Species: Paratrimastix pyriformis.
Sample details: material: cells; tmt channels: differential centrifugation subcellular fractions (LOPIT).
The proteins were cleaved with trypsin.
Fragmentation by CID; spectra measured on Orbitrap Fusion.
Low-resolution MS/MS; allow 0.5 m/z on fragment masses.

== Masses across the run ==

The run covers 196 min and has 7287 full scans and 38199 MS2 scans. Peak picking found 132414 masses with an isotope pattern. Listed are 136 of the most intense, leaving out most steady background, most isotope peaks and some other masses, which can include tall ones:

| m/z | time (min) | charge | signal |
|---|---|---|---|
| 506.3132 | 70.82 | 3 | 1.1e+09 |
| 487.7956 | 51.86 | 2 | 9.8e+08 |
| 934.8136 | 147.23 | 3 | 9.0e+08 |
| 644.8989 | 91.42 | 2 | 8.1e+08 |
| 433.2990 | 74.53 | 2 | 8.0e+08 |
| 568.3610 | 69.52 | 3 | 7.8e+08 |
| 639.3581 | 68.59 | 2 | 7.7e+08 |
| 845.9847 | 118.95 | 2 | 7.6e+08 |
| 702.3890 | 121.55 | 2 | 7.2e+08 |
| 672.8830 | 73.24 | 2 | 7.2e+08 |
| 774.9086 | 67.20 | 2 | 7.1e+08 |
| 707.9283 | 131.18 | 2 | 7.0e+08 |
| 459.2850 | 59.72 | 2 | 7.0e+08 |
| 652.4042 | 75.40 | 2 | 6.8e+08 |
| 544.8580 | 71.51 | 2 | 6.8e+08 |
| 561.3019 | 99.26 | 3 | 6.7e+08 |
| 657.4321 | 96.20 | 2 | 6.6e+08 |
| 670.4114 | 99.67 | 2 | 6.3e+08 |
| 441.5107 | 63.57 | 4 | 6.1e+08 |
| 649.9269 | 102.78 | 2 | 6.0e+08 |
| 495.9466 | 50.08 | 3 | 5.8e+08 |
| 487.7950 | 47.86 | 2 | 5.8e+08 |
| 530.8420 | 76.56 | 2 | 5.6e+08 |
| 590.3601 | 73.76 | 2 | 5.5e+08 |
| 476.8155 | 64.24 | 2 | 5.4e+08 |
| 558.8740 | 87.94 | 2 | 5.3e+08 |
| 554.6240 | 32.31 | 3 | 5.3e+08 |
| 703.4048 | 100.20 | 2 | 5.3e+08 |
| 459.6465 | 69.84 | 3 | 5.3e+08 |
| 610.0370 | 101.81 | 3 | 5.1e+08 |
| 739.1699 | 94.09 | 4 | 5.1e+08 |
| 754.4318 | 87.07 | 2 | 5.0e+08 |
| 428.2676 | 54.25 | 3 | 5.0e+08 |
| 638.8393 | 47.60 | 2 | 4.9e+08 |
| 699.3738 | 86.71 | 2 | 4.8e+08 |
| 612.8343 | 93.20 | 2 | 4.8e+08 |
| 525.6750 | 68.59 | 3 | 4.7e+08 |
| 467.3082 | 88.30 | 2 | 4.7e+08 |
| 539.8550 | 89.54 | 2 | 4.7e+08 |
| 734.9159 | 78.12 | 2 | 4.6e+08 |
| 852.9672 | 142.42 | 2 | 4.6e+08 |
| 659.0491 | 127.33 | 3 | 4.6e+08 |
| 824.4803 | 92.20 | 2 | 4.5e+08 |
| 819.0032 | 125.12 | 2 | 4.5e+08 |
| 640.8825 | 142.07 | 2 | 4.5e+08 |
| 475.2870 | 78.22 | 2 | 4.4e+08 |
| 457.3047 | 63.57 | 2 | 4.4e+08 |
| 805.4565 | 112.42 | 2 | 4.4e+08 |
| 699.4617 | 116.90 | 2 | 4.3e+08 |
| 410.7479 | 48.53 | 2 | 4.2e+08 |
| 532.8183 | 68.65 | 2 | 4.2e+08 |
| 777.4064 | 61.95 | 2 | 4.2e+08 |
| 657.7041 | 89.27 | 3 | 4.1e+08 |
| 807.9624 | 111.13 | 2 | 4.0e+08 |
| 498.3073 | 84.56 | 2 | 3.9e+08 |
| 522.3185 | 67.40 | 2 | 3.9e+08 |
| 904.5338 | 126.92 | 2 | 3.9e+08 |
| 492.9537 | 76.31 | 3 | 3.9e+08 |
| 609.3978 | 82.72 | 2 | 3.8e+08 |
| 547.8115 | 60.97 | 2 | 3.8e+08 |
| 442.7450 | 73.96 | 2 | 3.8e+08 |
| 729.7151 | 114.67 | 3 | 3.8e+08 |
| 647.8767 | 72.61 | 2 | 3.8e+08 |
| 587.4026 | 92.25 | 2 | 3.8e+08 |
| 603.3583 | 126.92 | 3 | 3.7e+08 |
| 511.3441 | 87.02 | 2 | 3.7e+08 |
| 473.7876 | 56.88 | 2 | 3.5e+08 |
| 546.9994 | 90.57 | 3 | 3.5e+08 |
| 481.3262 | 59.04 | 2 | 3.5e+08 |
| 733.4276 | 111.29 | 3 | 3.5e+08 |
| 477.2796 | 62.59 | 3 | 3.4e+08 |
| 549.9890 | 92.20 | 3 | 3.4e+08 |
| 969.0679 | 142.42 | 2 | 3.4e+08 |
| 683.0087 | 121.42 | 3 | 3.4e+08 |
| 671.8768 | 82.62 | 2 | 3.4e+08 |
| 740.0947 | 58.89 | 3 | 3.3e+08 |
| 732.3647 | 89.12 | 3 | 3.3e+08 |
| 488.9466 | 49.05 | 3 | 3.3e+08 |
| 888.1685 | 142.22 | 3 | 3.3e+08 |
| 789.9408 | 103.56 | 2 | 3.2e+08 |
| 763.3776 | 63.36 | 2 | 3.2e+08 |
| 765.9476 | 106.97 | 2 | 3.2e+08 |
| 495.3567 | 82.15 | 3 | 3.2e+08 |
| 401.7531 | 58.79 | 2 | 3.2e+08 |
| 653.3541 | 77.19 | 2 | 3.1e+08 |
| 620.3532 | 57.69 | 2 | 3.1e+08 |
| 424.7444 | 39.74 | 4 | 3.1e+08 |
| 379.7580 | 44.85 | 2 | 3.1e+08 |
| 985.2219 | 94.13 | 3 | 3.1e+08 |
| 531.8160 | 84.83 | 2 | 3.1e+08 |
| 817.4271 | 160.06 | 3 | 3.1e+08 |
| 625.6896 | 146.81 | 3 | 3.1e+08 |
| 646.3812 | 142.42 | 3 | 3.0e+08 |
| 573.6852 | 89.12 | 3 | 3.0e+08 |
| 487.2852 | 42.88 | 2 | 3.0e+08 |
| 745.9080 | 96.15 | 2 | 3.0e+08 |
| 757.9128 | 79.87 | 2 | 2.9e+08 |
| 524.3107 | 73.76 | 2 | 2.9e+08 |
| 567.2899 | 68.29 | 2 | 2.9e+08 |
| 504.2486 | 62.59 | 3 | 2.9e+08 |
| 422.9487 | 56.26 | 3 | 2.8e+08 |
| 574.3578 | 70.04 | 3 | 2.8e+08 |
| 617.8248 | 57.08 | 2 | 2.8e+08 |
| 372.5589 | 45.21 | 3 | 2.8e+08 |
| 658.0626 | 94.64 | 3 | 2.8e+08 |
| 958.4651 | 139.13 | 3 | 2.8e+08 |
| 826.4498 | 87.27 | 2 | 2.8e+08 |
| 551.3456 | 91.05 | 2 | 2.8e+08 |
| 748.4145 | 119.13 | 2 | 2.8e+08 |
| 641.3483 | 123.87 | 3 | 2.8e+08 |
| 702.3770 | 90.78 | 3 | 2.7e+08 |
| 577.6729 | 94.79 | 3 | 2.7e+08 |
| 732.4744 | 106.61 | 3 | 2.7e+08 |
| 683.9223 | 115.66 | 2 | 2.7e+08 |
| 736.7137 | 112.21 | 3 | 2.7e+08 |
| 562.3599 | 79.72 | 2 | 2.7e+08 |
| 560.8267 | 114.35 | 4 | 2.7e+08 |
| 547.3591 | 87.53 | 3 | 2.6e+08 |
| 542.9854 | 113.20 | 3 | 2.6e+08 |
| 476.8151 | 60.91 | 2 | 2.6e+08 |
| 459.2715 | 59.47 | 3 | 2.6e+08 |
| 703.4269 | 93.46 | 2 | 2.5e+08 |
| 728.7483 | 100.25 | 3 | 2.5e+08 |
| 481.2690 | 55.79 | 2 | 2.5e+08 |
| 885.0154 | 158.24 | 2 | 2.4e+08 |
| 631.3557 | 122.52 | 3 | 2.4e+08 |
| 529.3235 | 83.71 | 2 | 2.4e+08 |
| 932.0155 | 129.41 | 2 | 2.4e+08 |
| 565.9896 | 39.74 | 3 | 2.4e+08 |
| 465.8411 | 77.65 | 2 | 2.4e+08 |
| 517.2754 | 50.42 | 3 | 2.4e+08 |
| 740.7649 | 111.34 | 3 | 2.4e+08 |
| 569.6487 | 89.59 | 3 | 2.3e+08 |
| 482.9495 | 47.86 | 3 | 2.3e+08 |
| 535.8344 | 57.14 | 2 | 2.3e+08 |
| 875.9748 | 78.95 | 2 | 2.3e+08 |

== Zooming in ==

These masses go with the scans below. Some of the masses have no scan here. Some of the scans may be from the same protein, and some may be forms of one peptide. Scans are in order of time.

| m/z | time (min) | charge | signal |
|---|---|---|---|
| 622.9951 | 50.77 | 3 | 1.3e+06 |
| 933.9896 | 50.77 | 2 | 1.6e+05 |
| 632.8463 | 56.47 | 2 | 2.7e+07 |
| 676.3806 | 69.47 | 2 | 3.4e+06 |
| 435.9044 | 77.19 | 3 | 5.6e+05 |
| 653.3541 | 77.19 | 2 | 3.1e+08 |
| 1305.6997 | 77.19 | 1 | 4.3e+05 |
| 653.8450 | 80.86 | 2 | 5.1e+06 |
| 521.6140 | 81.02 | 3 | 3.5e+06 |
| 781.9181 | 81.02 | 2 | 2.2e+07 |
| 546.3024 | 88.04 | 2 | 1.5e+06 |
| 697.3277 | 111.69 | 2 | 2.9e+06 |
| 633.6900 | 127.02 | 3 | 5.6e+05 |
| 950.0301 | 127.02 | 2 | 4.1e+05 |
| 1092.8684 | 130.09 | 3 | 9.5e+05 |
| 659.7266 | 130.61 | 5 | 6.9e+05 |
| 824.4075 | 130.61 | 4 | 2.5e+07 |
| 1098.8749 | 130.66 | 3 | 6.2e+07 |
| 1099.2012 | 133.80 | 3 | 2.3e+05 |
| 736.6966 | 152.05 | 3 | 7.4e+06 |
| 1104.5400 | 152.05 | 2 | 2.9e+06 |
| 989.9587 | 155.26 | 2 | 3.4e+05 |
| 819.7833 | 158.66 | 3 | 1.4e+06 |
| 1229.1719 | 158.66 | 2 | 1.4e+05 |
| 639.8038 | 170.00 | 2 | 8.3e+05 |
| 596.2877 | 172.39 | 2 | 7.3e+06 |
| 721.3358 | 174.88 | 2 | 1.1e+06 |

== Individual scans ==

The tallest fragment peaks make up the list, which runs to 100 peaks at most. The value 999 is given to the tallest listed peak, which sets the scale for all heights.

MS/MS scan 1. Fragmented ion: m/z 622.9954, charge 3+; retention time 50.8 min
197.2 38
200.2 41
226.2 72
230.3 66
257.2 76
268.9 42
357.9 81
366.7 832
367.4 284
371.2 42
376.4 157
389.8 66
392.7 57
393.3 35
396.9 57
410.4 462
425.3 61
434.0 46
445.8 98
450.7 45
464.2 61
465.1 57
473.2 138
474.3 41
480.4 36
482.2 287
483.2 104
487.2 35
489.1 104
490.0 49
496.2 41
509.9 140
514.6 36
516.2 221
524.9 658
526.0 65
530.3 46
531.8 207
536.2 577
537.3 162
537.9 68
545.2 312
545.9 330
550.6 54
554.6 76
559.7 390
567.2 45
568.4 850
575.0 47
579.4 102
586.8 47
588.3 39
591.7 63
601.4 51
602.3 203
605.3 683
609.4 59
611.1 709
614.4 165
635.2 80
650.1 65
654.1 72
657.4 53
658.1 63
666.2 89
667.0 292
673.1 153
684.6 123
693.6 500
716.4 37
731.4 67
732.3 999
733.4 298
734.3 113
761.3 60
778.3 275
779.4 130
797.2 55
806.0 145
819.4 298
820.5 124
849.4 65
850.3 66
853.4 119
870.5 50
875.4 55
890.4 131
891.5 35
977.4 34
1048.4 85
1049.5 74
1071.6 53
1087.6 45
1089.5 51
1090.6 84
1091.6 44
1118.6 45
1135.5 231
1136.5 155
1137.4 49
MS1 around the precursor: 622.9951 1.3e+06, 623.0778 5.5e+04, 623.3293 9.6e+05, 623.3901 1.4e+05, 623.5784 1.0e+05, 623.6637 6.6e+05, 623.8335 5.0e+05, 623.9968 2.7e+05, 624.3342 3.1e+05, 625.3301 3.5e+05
Identified fragments: b2+ 257.2, y4++ 366.7, y1+ 376.4, y5++ 410.4, y6++ 445.8, b4-H2O+ 464.2, b4+ 482.2, b4+ M+1 483.2, b9++ 489.1, y7++ 509.9, b10++ 524.9, y2+ 536.2, y2+ M+1 537.3, y8++ 545.2, b11++ 568.4, y9++ 609.4, y3+ 635.2, b13++ 666.2, y11++ 693.6, y4+ 732.3, y4+ M+1 733.4, b7+ 778.3, b7+ M+1 779.4, y13++ 806.0, y5+ 819.4, y5+ M+1 820.5, b8+ 849.4, y6+ 890.4, y6+ M+1 891.5, b9+ 977.4, b10+ 1048.4, y8+ 1089.5, b11+ 1135.5, b11+ M+1 1136.5
First choice: QQPQPAQAQASPVC(cam)K(tmt) - firm, 99%
Protein: Beta-alanine synthase (PAPYR_7641, A0ABQ8UCJ0)

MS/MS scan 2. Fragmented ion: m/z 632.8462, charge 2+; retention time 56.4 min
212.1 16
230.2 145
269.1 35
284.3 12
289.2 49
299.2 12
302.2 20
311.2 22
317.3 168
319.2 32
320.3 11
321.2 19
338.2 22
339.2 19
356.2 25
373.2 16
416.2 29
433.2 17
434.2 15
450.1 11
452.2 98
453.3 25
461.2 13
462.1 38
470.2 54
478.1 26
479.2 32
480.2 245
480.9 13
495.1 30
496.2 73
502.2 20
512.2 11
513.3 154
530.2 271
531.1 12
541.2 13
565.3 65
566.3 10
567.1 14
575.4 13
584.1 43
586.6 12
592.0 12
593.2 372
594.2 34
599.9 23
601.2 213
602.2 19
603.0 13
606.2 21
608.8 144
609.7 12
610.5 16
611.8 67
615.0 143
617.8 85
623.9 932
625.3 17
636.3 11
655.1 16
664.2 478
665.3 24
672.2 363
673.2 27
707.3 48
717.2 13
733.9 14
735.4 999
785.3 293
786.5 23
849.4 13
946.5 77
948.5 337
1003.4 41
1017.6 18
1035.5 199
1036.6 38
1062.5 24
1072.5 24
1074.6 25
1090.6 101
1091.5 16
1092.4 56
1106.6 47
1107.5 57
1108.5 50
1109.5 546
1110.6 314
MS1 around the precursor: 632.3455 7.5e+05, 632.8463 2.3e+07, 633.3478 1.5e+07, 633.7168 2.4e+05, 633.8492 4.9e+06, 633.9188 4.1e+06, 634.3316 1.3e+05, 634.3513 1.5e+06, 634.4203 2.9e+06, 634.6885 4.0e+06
Identified fragments: a1+ 289.2, y3-NH3+ 302.2, b1+ 317.3, y3+ 319.2, y4-NH3+ 416.2, a2+ 452.2, b2-H2O+ 462.1, b2+ 480.2, y5-NH3+ 513.3, y5+ 530.2, y5+ M+1 531.1, a3+ 565.3, y6-NH3+ 584.1, b3+ 593.2, b3+ M+1 594.2, y6+ 601.2, y6+ M+1 602.2, precursor-H2O++ 623.9, b4+ 664.2, b4+ M+1 665.3, y7+ 672.2, y7+ M+1 673.2, a5+ 707.3, b5+ 735.4, y8+ 785.3, y8+ M+1 786.5, b7+ 946.5, y9+ 948.5, b8+ 1003.4, a9+ 1062.5, b9-H2O+ 1072.5, b9+ 1090.6, b9+ M+1 1091.5
First choice: (tmt)-SYLAAPNGSR - firm, 99%
Protein: Beta-alanine synthase (PAPYR_7641, A0ABQ8UCJ0)

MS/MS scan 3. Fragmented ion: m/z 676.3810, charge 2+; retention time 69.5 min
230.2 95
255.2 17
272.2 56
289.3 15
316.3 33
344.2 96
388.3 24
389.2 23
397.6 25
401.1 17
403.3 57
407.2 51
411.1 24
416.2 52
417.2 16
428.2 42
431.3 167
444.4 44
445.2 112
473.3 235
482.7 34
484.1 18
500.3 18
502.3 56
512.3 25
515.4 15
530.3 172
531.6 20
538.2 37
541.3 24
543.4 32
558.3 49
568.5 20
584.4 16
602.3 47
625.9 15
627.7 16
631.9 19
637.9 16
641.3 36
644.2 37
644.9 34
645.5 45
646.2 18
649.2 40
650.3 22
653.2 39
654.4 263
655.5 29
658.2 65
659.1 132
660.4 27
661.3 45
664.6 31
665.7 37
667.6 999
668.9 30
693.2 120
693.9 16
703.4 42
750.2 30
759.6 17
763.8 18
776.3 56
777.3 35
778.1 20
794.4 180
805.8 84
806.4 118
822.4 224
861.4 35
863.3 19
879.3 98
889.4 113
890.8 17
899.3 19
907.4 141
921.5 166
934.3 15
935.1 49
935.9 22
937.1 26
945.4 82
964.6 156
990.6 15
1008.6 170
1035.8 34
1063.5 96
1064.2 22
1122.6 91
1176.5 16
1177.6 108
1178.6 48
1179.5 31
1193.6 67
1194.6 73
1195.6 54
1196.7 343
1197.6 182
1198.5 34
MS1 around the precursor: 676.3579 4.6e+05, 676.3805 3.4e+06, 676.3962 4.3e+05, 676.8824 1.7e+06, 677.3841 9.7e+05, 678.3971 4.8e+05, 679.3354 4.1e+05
Identified fragments: a1+ 316.3, b1+ 344.2, y3+ 388.3, a2+ 403.3, y4-NH3+ 428.2, b2+ 431.3, y4+ 445.2, a3+ 502.3, b3-H2O+ 512.3, b3+ 530.3, y5-NH3+ 541.3, y5+ 558.3, y6-H2O+ 641.3, precursor-H2O++ 667.6, b4+ 693.2, b5-H2O+ 776.3, b5+ 794.4, y7+ 822.4, b6-H2O+ 889.4, b6+ 907.4, y8+ 921.5, b7+ 964.6, y9+ 1008.6, b8+ 1063.5, b9+ 1177.6, b9+ M+1 1178.6
First choice: (tmt)-NSVYTIGVNR - firm, 99%
Protein: Beta-alanine synthase (PAPYR_7641, A0ABQ8UCJ0)

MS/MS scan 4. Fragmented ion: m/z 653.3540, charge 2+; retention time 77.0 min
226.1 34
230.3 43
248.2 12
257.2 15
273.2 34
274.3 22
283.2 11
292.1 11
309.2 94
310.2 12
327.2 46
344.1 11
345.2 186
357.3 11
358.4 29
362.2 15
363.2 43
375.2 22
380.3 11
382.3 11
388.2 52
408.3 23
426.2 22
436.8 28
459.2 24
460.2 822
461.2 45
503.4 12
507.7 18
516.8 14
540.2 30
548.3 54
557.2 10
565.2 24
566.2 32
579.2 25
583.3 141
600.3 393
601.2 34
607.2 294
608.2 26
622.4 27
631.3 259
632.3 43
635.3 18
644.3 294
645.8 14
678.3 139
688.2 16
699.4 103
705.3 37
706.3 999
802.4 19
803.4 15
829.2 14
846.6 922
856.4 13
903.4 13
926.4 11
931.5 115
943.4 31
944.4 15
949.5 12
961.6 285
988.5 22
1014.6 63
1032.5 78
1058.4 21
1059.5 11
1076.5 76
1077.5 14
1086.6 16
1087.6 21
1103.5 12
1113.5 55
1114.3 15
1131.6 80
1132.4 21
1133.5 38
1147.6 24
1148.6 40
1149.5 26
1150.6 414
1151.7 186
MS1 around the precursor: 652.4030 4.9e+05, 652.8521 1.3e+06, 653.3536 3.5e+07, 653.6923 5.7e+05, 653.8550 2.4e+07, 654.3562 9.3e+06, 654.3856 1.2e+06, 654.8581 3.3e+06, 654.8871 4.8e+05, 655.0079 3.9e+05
Identified fragments: b1+ 345.2, y3+ 375.2, b2+ 460.2, b2+ M+1 461.2, a3+ 579.2, y5-NH3+ 583.3, y5+ 600.3, y5+ M+1 601.2, b3+ 607.2, b3+ M+1 608.2, precursor-H2O++ 644.3, a4+ 678.3, y6+ 699.4, b4+ 706.3, y7+ 846.6, b6+ 931.5, y8-H2O+ 943.4, y8+ 961.6, b7-H2O+ 1014.6, b7+ 1032.5, b8-H2O+ 1113.5, b8-H2O+ M+1 1114.3, b8+ 1131.6, b8+ M+1 1132.4
First choice: (tmt)-DDFVPQTVR - firm, 99%
Protein: Beta-alanine synthase (PAPYR_7641, A0ABQ8UCJ0)

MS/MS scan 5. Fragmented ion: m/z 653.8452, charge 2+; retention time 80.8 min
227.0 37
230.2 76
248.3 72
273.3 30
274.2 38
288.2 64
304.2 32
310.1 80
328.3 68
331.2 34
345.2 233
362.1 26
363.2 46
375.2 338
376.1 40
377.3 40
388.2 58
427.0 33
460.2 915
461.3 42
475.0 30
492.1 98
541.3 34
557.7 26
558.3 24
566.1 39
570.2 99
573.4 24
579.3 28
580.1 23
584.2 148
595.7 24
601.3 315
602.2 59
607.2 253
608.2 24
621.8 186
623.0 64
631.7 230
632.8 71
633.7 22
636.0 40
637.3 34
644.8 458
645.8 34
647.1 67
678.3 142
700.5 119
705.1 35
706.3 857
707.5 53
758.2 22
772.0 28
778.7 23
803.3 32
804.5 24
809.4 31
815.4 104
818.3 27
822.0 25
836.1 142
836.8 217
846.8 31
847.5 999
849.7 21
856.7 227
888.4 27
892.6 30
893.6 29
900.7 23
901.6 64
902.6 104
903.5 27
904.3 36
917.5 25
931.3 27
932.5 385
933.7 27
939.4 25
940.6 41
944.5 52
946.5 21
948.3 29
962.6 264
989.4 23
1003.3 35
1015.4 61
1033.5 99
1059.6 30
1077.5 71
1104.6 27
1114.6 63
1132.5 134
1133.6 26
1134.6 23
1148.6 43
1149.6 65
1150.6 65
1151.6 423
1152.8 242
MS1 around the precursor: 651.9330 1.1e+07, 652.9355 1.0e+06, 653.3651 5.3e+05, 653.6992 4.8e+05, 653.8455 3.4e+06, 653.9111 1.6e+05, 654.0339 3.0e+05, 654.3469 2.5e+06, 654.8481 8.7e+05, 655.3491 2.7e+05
Against scan 4, this peptide measures about 0.98 Da heavier. The peaks in common include that scan's b1+, b2+, b3+, b4+ and y3+.
Identified fragments: y2+ 274.2, b1+ 345.2, y3+ 375.2, y3+ M+1 376.1, b2+ 460.2, b2+ M+1 461.3, a3+ 579.3, y5-NH3+ 584.2, y5+ 601.3, y5+ M+1 602.2, b3+ 607.2, b3+ M+1 608.2, precursor-H2O++ 644.8, a4+ 678.3, y6+ 700.5, b4+ 706.3, b5+ 803.3, y7+ 847.5, b6+ 932.5, y8-H2O+ 944.5, y8+ 962.6, b7-H2O+ 1015.4, b7+ 1033.5, b8-H2O+ 1114.6, b8+ 1132.5, b8+ M+1 1133.6
First choice: (tmt)-DDFVPQ(deam)TVR - firm, 98%
Protein: Beta-alanine synthase (PAPYR_7641, A0ABQ8UCJ0)

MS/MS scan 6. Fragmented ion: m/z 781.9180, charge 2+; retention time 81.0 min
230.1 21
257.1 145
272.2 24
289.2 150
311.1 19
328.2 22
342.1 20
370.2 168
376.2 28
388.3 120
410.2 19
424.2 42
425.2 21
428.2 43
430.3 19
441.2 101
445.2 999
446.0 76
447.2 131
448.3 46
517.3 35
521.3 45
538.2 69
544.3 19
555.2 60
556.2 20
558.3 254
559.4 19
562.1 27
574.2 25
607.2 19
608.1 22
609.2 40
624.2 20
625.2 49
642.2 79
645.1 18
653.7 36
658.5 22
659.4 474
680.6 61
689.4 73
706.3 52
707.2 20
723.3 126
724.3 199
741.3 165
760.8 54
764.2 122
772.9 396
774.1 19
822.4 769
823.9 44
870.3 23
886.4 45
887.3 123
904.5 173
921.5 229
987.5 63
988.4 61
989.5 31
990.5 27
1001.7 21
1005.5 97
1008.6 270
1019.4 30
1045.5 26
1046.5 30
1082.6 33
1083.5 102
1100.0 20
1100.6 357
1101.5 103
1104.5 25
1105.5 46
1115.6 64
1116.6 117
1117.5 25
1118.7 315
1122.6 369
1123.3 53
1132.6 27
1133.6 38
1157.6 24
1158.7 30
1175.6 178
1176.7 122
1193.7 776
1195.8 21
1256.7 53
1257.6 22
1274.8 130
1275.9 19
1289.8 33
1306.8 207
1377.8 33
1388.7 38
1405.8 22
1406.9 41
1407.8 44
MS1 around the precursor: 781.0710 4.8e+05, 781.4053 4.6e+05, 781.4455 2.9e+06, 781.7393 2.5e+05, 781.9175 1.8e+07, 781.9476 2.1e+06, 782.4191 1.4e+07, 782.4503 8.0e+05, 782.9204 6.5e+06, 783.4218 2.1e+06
Compared with scan 3, this peptide measures about 211.07 Da heavier. Recurring here: scan 3's y3+, y4+, y5+, y7+, y8+ and y9+. Shifted by that mass: scan 3's b1+ to 555.2 (b6+ here), b3+ to 741.3 (b8+ here), b4+ to 904.5 (b9+ here), b5+ to 1005.5 (b10+ here), b6+ to 1118.7 (b11+ here).
Identified fragments: b3+ 257.1, y2-NH3+ 272.2, y2+ 289.2, a4+ 342.1, b4+ 370.2, y3+ 388.3, b5-NH3+ 424.2, y4-NH3+ 428.2, b5+ 441.2, y4+ 445.2, b6-NH3+ 538.2, b6+ 555.2, b6+ M+1 556.2, y5+ 558.3, y5+ M+1 559.4, b7-H2O+ 624.2, y6+ 659.4, b8-H2O+ 723.3, b8-NH3+ 724.3, b8+ 741.3, precursor-H2O++ 772.9, y7+ 822.4, b9-H2O+ 886.4, b9-NH3+ 887.3, b9+ 904.5, y8+ 921.5, b10-H2O+ 987.5, b10+ 1005.5, y9+ 1008.6, b11-H2O+ 1100.6, y10-H2O+ 1104.5, y10-NH3+ 1105.5, b11+ 1118.7, y10+ 1122.6, b12-H2O+ 1157.6, b12-NH3+ 1158.7, b12+ 1175.6, b12+ M+1 1176.7, y11+ 1193.7, b13-H2O+ 1256.7, b13+ 1274.8, b13+ M+1 1275.9, y12+ 1306.8, y13+ 1377.8, b14+ 1388.7
First choice: NAAIANSVYTIGVNR - firm, 99%
Protein: Beta-alanine synthase (PAPYR_7641, A0ABQ8UCJ0)

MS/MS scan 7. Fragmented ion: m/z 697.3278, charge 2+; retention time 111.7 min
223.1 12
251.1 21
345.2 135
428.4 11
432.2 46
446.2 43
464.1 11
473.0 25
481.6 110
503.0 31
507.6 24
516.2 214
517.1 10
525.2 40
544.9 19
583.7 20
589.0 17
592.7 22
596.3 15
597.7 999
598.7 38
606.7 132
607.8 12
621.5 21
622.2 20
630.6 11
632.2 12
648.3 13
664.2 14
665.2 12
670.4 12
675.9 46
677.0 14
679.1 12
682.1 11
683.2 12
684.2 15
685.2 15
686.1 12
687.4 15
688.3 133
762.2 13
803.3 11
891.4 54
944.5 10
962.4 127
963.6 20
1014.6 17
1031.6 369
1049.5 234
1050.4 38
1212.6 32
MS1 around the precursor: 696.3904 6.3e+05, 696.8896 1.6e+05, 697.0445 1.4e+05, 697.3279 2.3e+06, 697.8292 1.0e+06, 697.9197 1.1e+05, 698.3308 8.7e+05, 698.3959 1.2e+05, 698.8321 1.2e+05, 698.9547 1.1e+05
Identified fragments: y2+ 345.2, y3+ 432.2, precursor-H2O++ 688.3, b6+ 891.4, b7+ 962.4, b7+ M+1 963.6, b8+ 1049.5, b8+ M+1 1050.4, b9+ 1212.6
First choice: (tmt)-VGDFNEASYY - firm, 99%
Protein: Beta-alanine synthase (PAPYR_7641, A0ABQ8UCJ0)

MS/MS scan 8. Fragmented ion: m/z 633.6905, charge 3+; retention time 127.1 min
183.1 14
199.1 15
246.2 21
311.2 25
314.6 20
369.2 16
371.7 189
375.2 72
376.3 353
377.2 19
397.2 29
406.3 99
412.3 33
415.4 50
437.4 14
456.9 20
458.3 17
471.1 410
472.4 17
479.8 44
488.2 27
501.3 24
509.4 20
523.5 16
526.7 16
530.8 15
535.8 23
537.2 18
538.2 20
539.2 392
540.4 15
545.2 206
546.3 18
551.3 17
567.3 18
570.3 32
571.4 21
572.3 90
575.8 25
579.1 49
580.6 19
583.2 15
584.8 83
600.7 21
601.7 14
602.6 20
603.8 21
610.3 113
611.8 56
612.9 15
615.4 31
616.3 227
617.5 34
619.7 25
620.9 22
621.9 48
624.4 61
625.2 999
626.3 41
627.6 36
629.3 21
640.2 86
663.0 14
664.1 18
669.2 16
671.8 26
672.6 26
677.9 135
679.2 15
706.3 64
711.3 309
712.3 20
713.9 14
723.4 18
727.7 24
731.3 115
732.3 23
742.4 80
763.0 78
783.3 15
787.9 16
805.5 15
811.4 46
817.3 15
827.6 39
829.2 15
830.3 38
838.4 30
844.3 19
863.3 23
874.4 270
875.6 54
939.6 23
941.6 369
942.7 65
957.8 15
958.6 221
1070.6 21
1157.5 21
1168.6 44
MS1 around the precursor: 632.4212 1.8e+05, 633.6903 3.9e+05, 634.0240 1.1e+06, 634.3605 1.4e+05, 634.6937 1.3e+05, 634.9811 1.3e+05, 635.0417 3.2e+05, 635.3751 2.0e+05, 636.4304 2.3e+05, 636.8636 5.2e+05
Identified fragments: y2+ 246.2, b6++ 371.7, y3+ 375.2, y8++ 471.1, b8++ 479.8, y4+ 488.2, b3+ 501.3, y9++ 535.8, y5+ 545.2, y5+ M+1 546.3, b4+ 572.3, b10++ 584.8, b5+ 629.3, b11++ 677.9, b12++ 706.3, y6+ 731.3, y6+ M+1 732.3, b6+ 742.4, b13++ 763.0, y8+ 941.6, y8+ M+1 942.7, b8+ 958.6, y9+ 1070.6, y10+ 1157.5, b10+ 1168.6
First choice: (tmt)-ATVAGLSEPLWGIEAR - firm, 99%
Protein: Beta-alanine synthase (PAPYR_7641, A0ABQ8UCJ0)

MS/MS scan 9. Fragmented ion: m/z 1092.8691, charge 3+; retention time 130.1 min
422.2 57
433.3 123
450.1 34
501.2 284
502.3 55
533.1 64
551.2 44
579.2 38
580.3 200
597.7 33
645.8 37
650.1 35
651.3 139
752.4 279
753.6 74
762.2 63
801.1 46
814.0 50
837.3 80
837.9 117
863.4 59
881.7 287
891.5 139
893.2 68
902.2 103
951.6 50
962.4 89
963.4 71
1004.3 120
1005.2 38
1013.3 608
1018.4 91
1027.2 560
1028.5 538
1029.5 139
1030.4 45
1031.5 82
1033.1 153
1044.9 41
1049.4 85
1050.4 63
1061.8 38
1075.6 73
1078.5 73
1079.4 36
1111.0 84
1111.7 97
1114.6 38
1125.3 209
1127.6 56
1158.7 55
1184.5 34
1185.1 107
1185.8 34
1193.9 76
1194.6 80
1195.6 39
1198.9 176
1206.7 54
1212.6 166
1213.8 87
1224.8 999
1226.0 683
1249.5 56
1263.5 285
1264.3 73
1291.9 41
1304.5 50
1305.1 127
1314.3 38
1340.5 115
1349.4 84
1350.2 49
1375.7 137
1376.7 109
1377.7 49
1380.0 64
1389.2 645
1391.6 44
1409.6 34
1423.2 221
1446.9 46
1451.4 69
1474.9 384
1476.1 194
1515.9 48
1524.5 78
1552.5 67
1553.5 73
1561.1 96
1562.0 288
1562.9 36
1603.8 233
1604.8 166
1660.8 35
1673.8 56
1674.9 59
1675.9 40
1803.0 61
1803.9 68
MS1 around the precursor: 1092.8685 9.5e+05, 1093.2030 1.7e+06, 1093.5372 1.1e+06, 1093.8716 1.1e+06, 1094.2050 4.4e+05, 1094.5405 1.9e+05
Compared with scan 7, the neutral mass is about 1882.94 Da heavier. Recurring here: scan 7's b6+, b7+, b8+ and b9+.
Identified fragments: y2+ 433.3, b3+ 501.2, b3+ M+1 502.3, y3+ 580.3, y4+ 651.3, y5+ 752.4, y14++ 837.3, b14++ or y6+ 881.7, b6+ 891.5, y15++ 902.2, y16++ 951.6, b7+ 962.4, b17-NH3++ or b17-H2O++ 1018.4, b17++ 1027.2, y7+ 1028.5, y7+ M+1 1029.5, b8-H2O+ 1031.5, y17++ 1033.1, b8+ 1049.4, b8+ M+1 1050.4, b18++ 1075.6, y18++ 1114.6, b19++ 1125.3, y8+ 1127.6, y20++ 1193.9, b9-H2O+ 1194.6, b20++ 1198.9, y9-H2O+ 1206.7, b9+ 1212.6, b9+ M+1 1213.8, y9+ 1224.8, b21++ 1263.5, b23++ 1349.4, b10+ 1375.7, b10+ M+1 1376.7, y23++ 1389.2, b25++ 1451.4, y25++ 1474.9, y12+ 1515.9, b12+ 1603.8, b12+ M+1 1604.8, b13+ 1660.8, y14+ 1673.8, y14+ M+1 1674.9, y15+ 1803.0, y15+ M+1 1803.9
First choice: (tmt)-VGDFNEASYYVEGTD(-h2o)GHPVFETAFGK(tmt) - fair, 80% / (tmt)-VGDFNEASYYVEGT(-h2o)DGHPVFETAFGK(tmt) - speculative, 5%
Protein: Beta-alanine synthase (PAPYR_7641, A0ABQ8UCJ0)

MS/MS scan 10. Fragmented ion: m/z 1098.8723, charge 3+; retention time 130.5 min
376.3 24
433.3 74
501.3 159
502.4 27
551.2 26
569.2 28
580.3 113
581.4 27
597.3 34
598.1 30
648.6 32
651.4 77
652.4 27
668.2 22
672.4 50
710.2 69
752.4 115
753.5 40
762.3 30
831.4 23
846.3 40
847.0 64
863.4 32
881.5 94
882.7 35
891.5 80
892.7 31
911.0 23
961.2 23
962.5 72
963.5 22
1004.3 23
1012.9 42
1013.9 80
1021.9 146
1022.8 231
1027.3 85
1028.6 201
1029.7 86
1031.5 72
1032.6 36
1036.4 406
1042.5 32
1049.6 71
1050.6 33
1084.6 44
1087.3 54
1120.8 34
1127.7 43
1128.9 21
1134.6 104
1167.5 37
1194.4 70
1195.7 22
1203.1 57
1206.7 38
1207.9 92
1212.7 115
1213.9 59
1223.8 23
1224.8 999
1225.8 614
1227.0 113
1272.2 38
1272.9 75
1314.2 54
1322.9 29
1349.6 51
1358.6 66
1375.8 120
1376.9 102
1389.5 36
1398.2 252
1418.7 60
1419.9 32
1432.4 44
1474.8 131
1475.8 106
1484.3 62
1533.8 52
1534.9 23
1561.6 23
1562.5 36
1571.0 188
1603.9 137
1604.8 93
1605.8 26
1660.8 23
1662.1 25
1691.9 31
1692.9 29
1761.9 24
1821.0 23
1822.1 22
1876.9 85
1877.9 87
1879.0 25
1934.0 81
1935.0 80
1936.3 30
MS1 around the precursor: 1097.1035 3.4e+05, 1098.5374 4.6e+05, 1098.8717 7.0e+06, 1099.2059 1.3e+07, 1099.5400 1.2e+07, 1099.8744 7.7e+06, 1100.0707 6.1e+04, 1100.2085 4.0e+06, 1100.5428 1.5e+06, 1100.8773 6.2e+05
Relative to scan 7, this peptide measures about 1900.95 Da heavier. Shared peaks include that scan's b6+, b7+, b8+ and b9+.
Identified fragments: y1+ 376.3, y2+ 433.3, b3+ 501.3, b3+ M+1 502.4, y3+ 580.3, y3+ M+1 581.4, b4+ 648.6, y4+ 651.4, y4+ M+1 652.4, y5+ 752.4, y5+ M+1 753.5, y6+ or b14++ 881.5, b6+ 891.5, y15++ 911.0, b7+ 962.5, b7+ M+1 963.5, b17-H2O++ 1027.3, y7+ 1028.6, y7+ M+1 1029.7, b17++ 1036.4, b8+ 1049.6, b8+ M+1 1050.6, b18++ 1084.6, y8+ 1127.7, y8+ M+1 1128.9, y9-H2O+ 1206.7, b20++ 1207.9, b9+ 1212.7, b9+ M+1 1213.9, y9+ 1224.8, y9+ M+1 1225.8, b21++ 1272.2, b22++ 1322.9, b10+ 1375.8, b10+ M+1 1376.9, b11+ 1474.8, b11+ M+1 1475.8, y12+ 1533.8, y12+ M+1 1534.9, b12+ 1603.9, b12+ M+1 1604.8, b13+ 1660.8, y14+ 1691.9, y14+ M+1 1692.9, b14+ 1761.9, y15+ 1821.0, y15+ M+1 1822.1, b15+ 1876.9, b15+ M+1 1877.9, b16+ 1934.0, b16+ M+1 1935.0
First choice: (tmt)-VGDFNEASYYVEGTDGHPVFETAFGK(tmt) - firm, 99%
Protein: Beta-alanine synthase (PAPYR_7641, A0ABQ8UCJ0)

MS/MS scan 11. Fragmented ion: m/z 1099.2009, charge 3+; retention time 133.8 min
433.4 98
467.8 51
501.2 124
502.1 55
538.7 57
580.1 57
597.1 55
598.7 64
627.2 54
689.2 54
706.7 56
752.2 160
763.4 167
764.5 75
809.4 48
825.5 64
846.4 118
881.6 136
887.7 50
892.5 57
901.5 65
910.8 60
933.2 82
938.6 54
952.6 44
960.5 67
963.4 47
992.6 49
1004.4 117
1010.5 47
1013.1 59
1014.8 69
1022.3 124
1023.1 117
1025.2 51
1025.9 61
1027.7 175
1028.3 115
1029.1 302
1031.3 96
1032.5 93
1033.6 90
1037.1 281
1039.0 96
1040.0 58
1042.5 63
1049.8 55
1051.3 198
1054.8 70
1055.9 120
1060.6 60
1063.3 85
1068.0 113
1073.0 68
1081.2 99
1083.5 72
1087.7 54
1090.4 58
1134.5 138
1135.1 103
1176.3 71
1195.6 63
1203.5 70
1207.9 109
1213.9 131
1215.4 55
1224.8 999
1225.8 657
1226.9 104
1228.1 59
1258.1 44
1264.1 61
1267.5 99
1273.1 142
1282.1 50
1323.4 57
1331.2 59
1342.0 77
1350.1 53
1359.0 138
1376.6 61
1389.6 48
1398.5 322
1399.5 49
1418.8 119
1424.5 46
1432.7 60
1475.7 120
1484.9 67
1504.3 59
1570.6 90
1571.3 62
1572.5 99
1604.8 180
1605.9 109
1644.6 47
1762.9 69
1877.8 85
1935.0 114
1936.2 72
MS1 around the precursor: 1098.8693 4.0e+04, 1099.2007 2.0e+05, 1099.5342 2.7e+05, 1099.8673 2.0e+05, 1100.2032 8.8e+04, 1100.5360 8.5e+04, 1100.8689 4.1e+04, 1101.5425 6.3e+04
Relative to scan 10, the neutral mass is about 0.99 Da heavier. The peaks in common include that scan's b3+, b20++, y2+ and y9+.
Identified fragments: y2+ 433.4, b3+ 501.2, b3+ M+1 502.1, b5+ 763.4, b5+ M+1 764.5, y14++ 846.4, y6+ 881.6, b6+ 892.5, y16++ 960.5, b7+ 963.4, b17-H2O++ 1027.7, y7+ or b17-NH3++ 1028.3, b19++ 1134.5, b9-H2O+ 1195.6, b20++ 1207.9, y9+ 1224.8, y9+ M+1 1225.8, y21++ 1267.5, b21++ 1273.1, b23++ 1359.0, b10+ 1376.6, y23++ 1398.5, y11+ 1418.8, b11+ 1475.7, b12+ 1604.8, b12+ M+1 1605.9, b14+ 1762.9, b15+ 1877.8, b16+ 1935.0
First choice: (tmt)-VGDFN(deam)EASYYVEGTDGHPVFETAFGK(tmt) - good, 95%
Protein: Beta-alanine synthase (PAPYR_7641, A0ABQ8UCJ0)

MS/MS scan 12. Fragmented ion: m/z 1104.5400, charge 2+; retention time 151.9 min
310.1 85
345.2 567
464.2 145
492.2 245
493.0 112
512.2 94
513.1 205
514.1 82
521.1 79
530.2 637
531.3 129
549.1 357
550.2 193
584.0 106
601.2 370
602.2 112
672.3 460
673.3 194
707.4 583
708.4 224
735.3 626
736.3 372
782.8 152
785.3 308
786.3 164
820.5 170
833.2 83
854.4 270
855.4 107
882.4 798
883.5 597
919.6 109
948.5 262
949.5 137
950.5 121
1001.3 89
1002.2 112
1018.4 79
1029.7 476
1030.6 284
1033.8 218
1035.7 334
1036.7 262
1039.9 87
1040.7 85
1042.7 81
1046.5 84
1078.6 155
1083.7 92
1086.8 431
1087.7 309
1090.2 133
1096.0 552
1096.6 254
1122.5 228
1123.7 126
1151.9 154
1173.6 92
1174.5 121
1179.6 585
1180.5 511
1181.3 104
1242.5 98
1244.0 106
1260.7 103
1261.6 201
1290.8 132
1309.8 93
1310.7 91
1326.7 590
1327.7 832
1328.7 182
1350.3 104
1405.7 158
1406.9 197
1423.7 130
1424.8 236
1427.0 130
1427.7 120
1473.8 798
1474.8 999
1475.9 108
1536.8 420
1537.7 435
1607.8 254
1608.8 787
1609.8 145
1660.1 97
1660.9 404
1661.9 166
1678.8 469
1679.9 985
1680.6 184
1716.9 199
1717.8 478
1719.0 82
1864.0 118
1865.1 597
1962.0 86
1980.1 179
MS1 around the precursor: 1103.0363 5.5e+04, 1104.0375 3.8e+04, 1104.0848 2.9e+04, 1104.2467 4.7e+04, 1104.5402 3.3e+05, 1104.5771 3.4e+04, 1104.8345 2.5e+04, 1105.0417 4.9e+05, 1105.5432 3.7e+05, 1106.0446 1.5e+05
Against scan 2, the neutral mass is about 943.39 Da heavier. Recurring here: scan 2's y5+, y6+, y7+, y8+ and y9+. Moved by the same mass: scan 2's b1+ to 1260.7 (b9+ here), b2+ to 1423.7 (b10+ here), b3+ to 1536.8 (b11+ here), b4+ to 1607.8 (b12+ here), b5+ to 1678.8 (b13+ here).
Identified fragments: b1+ 345.2, b2+ 492.2, a3+ 521.1, y5+ 530.2, y6+ 601.2, y6+ M+1 602.2, y7+ 672.3, y7+ M+1 673.3, a4+ 707.4, b4+ 735.3, b4+ M+1 736.3, y8+ 785.3, y8+ M+1 786.3, a5+ 854.4, b5+ 882.4, y9+ 948.5, y9+ M+1 949.5, y10-NH3+ 1018.4, b6+ 1029.7, b6+ M+1 1030.6, y10+ 1035.7, y10+ M+1 1036.7, precursor-H2O++ 1096.0, y11+ 1122.5, y11+ M+1 1123.7, b8+ 1173.6, y12+ 1179.6, y12+ M+1 1180.5, b9-H2O+ 1242.5, b9+ 1260.7, y13+ 1326.7, b10-H2O+ 1405.7, b10+ 1423.7, y14+ 1473.8, b11+ 1536.8, b11+ M+1 1537.7, b12+ 1607.8, b13+ 1678.8, y16+ 1716.9, y17+ 1864.0
First choice: (tmt)-DFGWFFGSSYLAAPNGSR - firm, 99%
Protein: Beta-alanine synthase (PAPYR_7641, A0ABQ8UCJ0)

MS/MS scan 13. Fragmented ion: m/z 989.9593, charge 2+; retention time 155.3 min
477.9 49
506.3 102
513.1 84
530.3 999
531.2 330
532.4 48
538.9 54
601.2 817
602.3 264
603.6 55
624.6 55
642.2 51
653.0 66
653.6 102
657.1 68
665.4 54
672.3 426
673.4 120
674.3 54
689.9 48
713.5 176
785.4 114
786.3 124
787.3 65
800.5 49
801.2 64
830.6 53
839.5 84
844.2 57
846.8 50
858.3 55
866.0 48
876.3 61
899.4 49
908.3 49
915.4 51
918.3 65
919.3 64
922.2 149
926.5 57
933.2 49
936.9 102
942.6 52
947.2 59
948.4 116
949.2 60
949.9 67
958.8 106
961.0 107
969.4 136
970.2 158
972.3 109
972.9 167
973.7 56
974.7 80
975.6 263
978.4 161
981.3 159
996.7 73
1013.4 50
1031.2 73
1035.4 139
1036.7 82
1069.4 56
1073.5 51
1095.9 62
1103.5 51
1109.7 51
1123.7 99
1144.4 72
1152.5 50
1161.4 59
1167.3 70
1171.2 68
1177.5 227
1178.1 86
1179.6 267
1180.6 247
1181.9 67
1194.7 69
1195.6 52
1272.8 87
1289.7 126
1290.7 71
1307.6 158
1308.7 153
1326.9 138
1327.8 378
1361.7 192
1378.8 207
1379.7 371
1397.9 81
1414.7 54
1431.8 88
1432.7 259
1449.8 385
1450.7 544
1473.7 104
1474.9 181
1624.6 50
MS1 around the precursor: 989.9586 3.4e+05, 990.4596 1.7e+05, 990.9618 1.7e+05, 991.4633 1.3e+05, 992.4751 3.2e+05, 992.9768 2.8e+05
Against scan 12, this peptide measures about 229.16 Da lighter. The peaks in common include that scan's y5+, y6+, y7+, y8+, y9+, y10+, y12+ and y14+. Moved by the same mass: scan 12's b4+ to 506.3, b6+ to 800.5, b10+ to 1194.7, b11+ to 1307.6, b12+ to 1378.8.
Identified fragments: b4+ 506.3, y5+ 530.3, y5+ M+1 531.2, y6+ 601.2, y6+ M+1 602.3, y7+ 672.3, y7+ M+1 673.4, y8+ 785.4, b6+ 800.5, b7-H2O+ 839.5, b8-H2O+ 926.5, y9+ 948.4, y9+ M+1 949.2, precursor-H2O++ 981.3, b9-H2O+ 1013.4, y10+ 1035.4, y12+ 1179.6, y12+ M+1 1180.6, b10+ 1194.7, b10+ M+1 1195.6, b11-H2O+ 1289.7, b11-H2O+ M+1 1290.7, b11+ 1307.6, b11+ M+1 1308.7, b12+ 1378.8, b13+ 1449.8, y14+ 1473.7
First choice: DFGWFFGSSYLAAPNGSR - firm, 99%
Protein: Beta-alanine synthase (PAPYR_7641, A0ABQ8UCJ0)

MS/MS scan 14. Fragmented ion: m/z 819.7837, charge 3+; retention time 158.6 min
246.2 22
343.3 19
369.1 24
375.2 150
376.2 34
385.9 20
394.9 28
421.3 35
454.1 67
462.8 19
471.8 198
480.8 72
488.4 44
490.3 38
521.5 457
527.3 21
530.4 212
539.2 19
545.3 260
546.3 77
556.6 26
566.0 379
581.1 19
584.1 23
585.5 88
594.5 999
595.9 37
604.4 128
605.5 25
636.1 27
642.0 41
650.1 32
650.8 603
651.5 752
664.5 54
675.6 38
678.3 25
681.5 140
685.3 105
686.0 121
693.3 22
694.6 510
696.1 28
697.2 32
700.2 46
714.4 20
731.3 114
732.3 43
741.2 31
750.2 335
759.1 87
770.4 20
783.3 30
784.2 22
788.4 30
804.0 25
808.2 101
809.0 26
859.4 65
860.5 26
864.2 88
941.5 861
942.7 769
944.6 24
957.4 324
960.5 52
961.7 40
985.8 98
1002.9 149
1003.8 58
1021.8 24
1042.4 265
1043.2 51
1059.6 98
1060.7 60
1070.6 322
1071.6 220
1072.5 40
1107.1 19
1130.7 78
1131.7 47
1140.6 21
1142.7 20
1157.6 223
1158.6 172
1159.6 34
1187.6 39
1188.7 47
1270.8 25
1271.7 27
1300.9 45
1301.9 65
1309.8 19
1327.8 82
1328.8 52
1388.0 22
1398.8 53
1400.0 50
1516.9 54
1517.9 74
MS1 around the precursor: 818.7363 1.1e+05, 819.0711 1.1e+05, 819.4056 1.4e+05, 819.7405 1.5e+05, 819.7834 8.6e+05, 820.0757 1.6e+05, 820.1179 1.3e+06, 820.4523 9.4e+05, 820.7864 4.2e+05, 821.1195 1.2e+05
Compared with scan 8, the neutral mass is about 558.28 Da heavier. The peaks in common include scan 8's y2+, y3+, y4+, y5+, y6+, y8+, y9+ and y10+. Shifted by that mass, divided by the ion's charge: scan 8's b3+ to 1059.6 (b8+ here), b4+ to 1130.7 (b9+ here), b5+ to 1187.6 (b10+ here), b6+ to 1300.9 (b11+ here), b6++ to 650.8 (b11++ here).
Identified fragments: y2+ 246.2, b1+ 343.3, y3+ 375.2, y3+ M+1 376.2, y4+ 488.4, b2+ 490.3, y5-H2O+ 527.3, b8++ 530.4, y5+ 545.3, y5+ M+1 546.3, b9++ 566.0, b10-H2O++ 585.5, b10++ 594.5, b3+ 604.4, b3+ M+1 605.5, y11++ 636.1, b11++ 650.8, y12++ 664.5, b12-H2O++ 685.3, b12++ 694.6, y6+ 731.3, y6+ M+1 732.3, b13++ 759.1, b5+ 788.4, b6+ 859.4, b6+ M+1 860.5, b15++ 864.2, y8+ 941.5, b16++ 957.4, b7+ 960.5, b7+ M+1 961.7, b17++ 985.8, b18++ 1042.4, b8+ 1059.6, b8+ M+1 1060.7, y9+ 1070.6, y9+ M+1 1071.6, b9+ 1130.7, b9+ M+1 1131.7, y10-NH3+ 1140.6, y10+ 1157.6, y10+ M+1 1158.6, b10+ 1187.6, y11+ 1270.8, b11+ 1300.9, y12+ 1327.8, y12+ M+1 1328.8, y13+ 1398.8, y13+ M+1 1400.0, b13+ 1516.9
First choice: (tmt)-IFNPSATVAGLSEPLWGIEAR - firm, 99%
Protein: Beta-alanine synthase (PAPYR_7641, A0ABQ8UCJ0)

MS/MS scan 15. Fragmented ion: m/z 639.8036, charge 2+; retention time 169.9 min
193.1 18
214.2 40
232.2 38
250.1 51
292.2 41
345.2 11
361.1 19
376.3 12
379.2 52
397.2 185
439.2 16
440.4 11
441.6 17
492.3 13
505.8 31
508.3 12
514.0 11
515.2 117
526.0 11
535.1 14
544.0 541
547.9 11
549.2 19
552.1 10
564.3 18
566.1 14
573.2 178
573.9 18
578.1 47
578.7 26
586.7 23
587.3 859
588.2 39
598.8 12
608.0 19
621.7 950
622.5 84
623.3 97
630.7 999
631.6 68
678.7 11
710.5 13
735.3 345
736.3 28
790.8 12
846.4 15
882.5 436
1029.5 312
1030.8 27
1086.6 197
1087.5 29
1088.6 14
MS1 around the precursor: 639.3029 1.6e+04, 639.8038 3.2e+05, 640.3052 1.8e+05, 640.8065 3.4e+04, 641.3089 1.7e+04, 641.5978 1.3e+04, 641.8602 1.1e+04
Relative to scan 12, this peptide measures about 929.47 Da lighter. Shared peaks include that scan's b4+, b5+ and b6+. Moved by the same mass: scan 12's y11+ to 193.1 (y2+ here), y12+ to 250.1 (y3+ here), y13+ to 397.2 (y4+ here).
Identified fragments: y2+ 193.1, y3-H2O+ 232.2, y3+ 250.1, y4-H2O+ 379.2, y4+ 397.2, precursor-H2O++ 630.7, b4+ 735.3, b4+ M+1 736.3, b5+ 882.5, b6+ 1029.5, b7+ 1086.6, b7+ M+1 1087.5
First choice: (tmt)-DFGWFFGSS - firm, 99%
Protein: Beta-alanine synthase (PAPYR_7641, A0ABQ8UCJ0)

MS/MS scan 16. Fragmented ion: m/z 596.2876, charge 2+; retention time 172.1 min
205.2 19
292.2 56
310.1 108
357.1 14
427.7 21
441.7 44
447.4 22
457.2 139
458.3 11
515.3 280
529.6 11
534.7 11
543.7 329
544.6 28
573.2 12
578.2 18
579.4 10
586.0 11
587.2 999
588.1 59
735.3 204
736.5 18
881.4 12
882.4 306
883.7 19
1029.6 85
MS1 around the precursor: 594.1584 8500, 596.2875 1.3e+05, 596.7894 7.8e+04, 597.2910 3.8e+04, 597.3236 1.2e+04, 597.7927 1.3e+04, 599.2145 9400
Relative to scan 15, this peptide measures about 87.03 Da lighter. The peaks in common include that scan's b4+, b5+ and b6+. Shifted by that mass: that scan's y4+ to 310.1 (y3+ here).
Identified fragments: y3-H2O+ 292.2, y3+ 310.1, y4+ 457.2, y4+ M+1 458.3, precursor-H2O++ 587.2, b4+ 735.3, b5+ 882.4, b6+ 1029.6
First choice: (tmt)-DFGWFFGS - fair, 75%
Protein: Beta-alanine synthase (PAPYR_7641, A0ABQ8UCJ0), if the peptide is right

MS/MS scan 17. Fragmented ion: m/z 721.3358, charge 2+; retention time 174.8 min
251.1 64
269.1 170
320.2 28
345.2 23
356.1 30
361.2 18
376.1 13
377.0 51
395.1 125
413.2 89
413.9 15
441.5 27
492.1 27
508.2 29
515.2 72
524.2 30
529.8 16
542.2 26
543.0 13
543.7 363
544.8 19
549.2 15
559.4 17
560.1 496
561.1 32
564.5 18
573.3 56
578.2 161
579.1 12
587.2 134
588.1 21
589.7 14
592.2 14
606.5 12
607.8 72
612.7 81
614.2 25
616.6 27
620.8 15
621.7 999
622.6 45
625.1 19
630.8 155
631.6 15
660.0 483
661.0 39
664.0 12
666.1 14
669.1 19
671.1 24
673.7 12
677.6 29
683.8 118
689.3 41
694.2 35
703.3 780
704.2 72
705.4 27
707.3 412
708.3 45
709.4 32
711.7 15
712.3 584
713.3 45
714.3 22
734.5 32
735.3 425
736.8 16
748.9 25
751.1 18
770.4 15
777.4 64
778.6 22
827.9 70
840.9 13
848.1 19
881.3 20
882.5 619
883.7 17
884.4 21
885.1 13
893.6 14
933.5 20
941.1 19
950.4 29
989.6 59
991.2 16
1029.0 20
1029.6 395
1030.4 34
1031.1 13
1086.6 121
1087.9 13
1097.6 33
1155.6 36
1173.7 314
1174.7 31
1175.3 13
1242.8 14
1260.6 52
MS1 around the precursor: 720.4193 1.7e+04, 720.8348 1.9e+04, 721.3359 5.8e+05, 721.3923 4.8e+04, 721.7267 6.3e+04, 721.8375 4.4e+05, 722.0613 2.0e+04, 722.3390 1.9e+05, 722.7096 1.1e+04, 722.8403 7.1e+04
Against scan 15, the neutral mass is about 163.06 Da heavier. Shared peaks include scan 15's b4+, b5+, b6+ and b7+. Moved by the same mass: that scan's y2+ to 356.1 (y3+ here), y3+ to 413.2 (y4+ here), y4+ to 560.1 (y5+ here).
Identified fragments: y2-H2O+ 251.1, y2+ 269.1, b1+ 345.2, y3+ 356.1, y4-H2O+ 395.1, y4+ 413.2, y5-H2O+ 542.2, y5+ 560.1, y5+ M+1 561.1, y6-H2O+ 689.3, y6+ 707.3, y6+ M+1 708.3, precursor-H2O++ 712.3, b4+ 735.3, b5+ 882.5, b5+ M+1 883.7, y8+ 950.4, b6+ 1029.6, b6+ M+1 1030.4, b7+ 1086.6, y9+ 1097.6, b8-H2O+ 1155.6, b8+ 1173.7, b8+ M+1 1174.7, b9+ 1260.6
First choice: (tmt)-DFGWFFGSSY - firm, 99%
Protein: Beta-alanine synthase (PAPYR_7641, A0ABQ8UCJ0)

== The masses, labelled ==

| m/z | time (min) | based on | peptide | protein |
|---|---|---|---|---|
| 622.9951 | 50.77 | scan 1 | QQPQPAQAQASPVC(cam)K(tmt) | Beta-alanine synthase (A0ABQ8UCJ0) |
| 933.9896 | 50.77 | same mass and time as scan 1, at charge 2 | QQPQPAQAQASPVC(cam)K(tmt) | Beta-alanine synthase (A0ABQ8UCJ0) |
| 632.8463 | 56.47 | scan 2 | (tmt)-SYLAAPNGSR | Beta-alanine synthase (A0ABQ8UCJ0) |
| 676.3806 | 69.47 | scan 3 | (tmt)-NSVYTIGVNR | Beta-alanine synthase (A0ABQ8UCJ0) |
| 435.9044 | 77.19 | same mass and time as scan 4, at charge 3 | (tmt)-DDFVPQTVR | Beta-alanine synthase (A0ABQ8UCJ0) |
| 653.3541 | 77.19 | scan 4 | (tmt)-DDFVPQTVR | Beta-alanine synthase (A0ABQ8UCJ0) |
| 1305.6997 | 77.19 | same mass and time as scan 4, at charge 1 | (tmt)-DDFVPQTVR | Beta-alanine synthase (A0ABQ8UCJ0) |
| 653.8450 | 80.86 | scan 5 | (tmt)-DDFVPQ(deam)TVR | Beta-alanine synthase (A0ABQ8UCJ0) |
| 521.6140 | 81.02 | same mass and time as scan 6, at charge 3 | NAAIANSVYTIGVNR | Beta-alanine synthase (A0ABQ8UCJ0) |
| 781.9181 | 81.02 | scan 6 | NAAIANSVYTIGVNR | Beta-alanine synthase (A0ABQ8UCJ0) |
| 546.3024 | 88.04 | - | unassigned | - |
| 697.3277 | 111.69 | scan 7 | (tmt)-VGDFNEASYY | Beta-alanine synthase (A0ABQ8UCJ0) |
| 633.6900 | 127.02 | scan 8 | (tmt)-ATVAGLSEPLWGIEAR | Beta-alanine synthase (A0ABQ8UCJ0) |
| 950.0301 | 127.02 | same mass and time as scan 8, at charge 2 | (tmt)-ATVAGLSEPLWGIEAR | Beta-alanine synthase (A0ABQ8UCJ0) |
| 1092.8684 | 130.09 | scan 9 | (tmt)-VGDFNEASYYVEGTD(-h2o)GHPVFETAFGK(tmt) (site uncertain) | Beta-alanine synthase (A0ABQ8UCJ0) |
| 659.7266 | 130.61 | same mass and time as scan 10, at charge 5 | (tmt)-VGDFNEASYYVEGTDGHPVFETAFGK(tmt) | Beta-alanine synthase (A0ABQ8UCJ0) |
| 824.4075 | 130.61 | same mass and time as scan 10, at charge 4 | (tmt)-VGDFNEASYYVEGTDGHPVFETAFGK(tmt) | Beta-alanine synthase (A0ABQ8UCJ0) |
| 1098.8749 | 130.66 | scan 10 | (tmt)-VGDFNEASYYVEGTDGHPVFETAFGK(tmt) | Beta-alanine synthase (A0ABQ8UCJ0) |
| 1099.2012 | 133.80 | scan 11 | (tmt)-VGDFN(deam)EASYYVEGTDGHPVFETAFGK(tmt) | Beta-alanine synthase (A0ABQ8UCJ0) |
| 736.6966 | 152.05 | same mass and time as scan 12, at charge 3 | (tmt)-DFGWFFGSSYLAAPNGSR | Beta-alanine synthase (A0ABQ8UCJ0) |
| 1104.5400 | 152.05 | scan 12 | (tmt)-DFGWFFGSSYLAAPNGSR | Beta-alanine synthase (A0ABQ8UCJ0) |
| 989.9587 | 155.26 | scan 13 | DFGWFFGSSYLAAPNGSR | Beta-alanine synthase (A0ABQ8UCJ0) |
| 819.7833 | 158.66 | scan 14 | (tmt)-IFNPSATVAGLSEPLWGIEAR | Beta-alanine synthase (A0ABQ8UCJ0) |
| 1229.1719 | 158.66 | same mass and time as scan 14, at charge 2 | (tmt)-IFNPSATVAGLSEPLWGIEAR | Beta-alanine synthase (A0ABQ8UCJ0) |
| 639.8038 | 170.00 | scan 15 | (tmt)-DFGWFFGSS | Beta-alanine synthase (A0ABQ8UCJ0) |
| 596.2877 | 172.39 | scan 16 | (tmt)-DFGWFFGS (uncertain) | Beta-alanine synthase (A0ABQ8UCJ0), if the peptide is right |
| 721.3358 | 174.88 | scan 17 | (tmt)-DFGWFFGSSY | Beta-alanine synthase (A0ABQ8UCJ0) |

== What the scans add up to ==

- Scans 1, 2, 3, 4, 5, 6, 7, 8, 9, 10, 11, 12, 13, 14, 15 and 17: 12 peptides of Beta-alanine synthase (PAPYR_7641, A0ABQ8UCJ0). These scans cover residues 205-230, 256-291, 312-329, 378-386 and 396-410 of its 410 residues. Scan 16 may belong here too.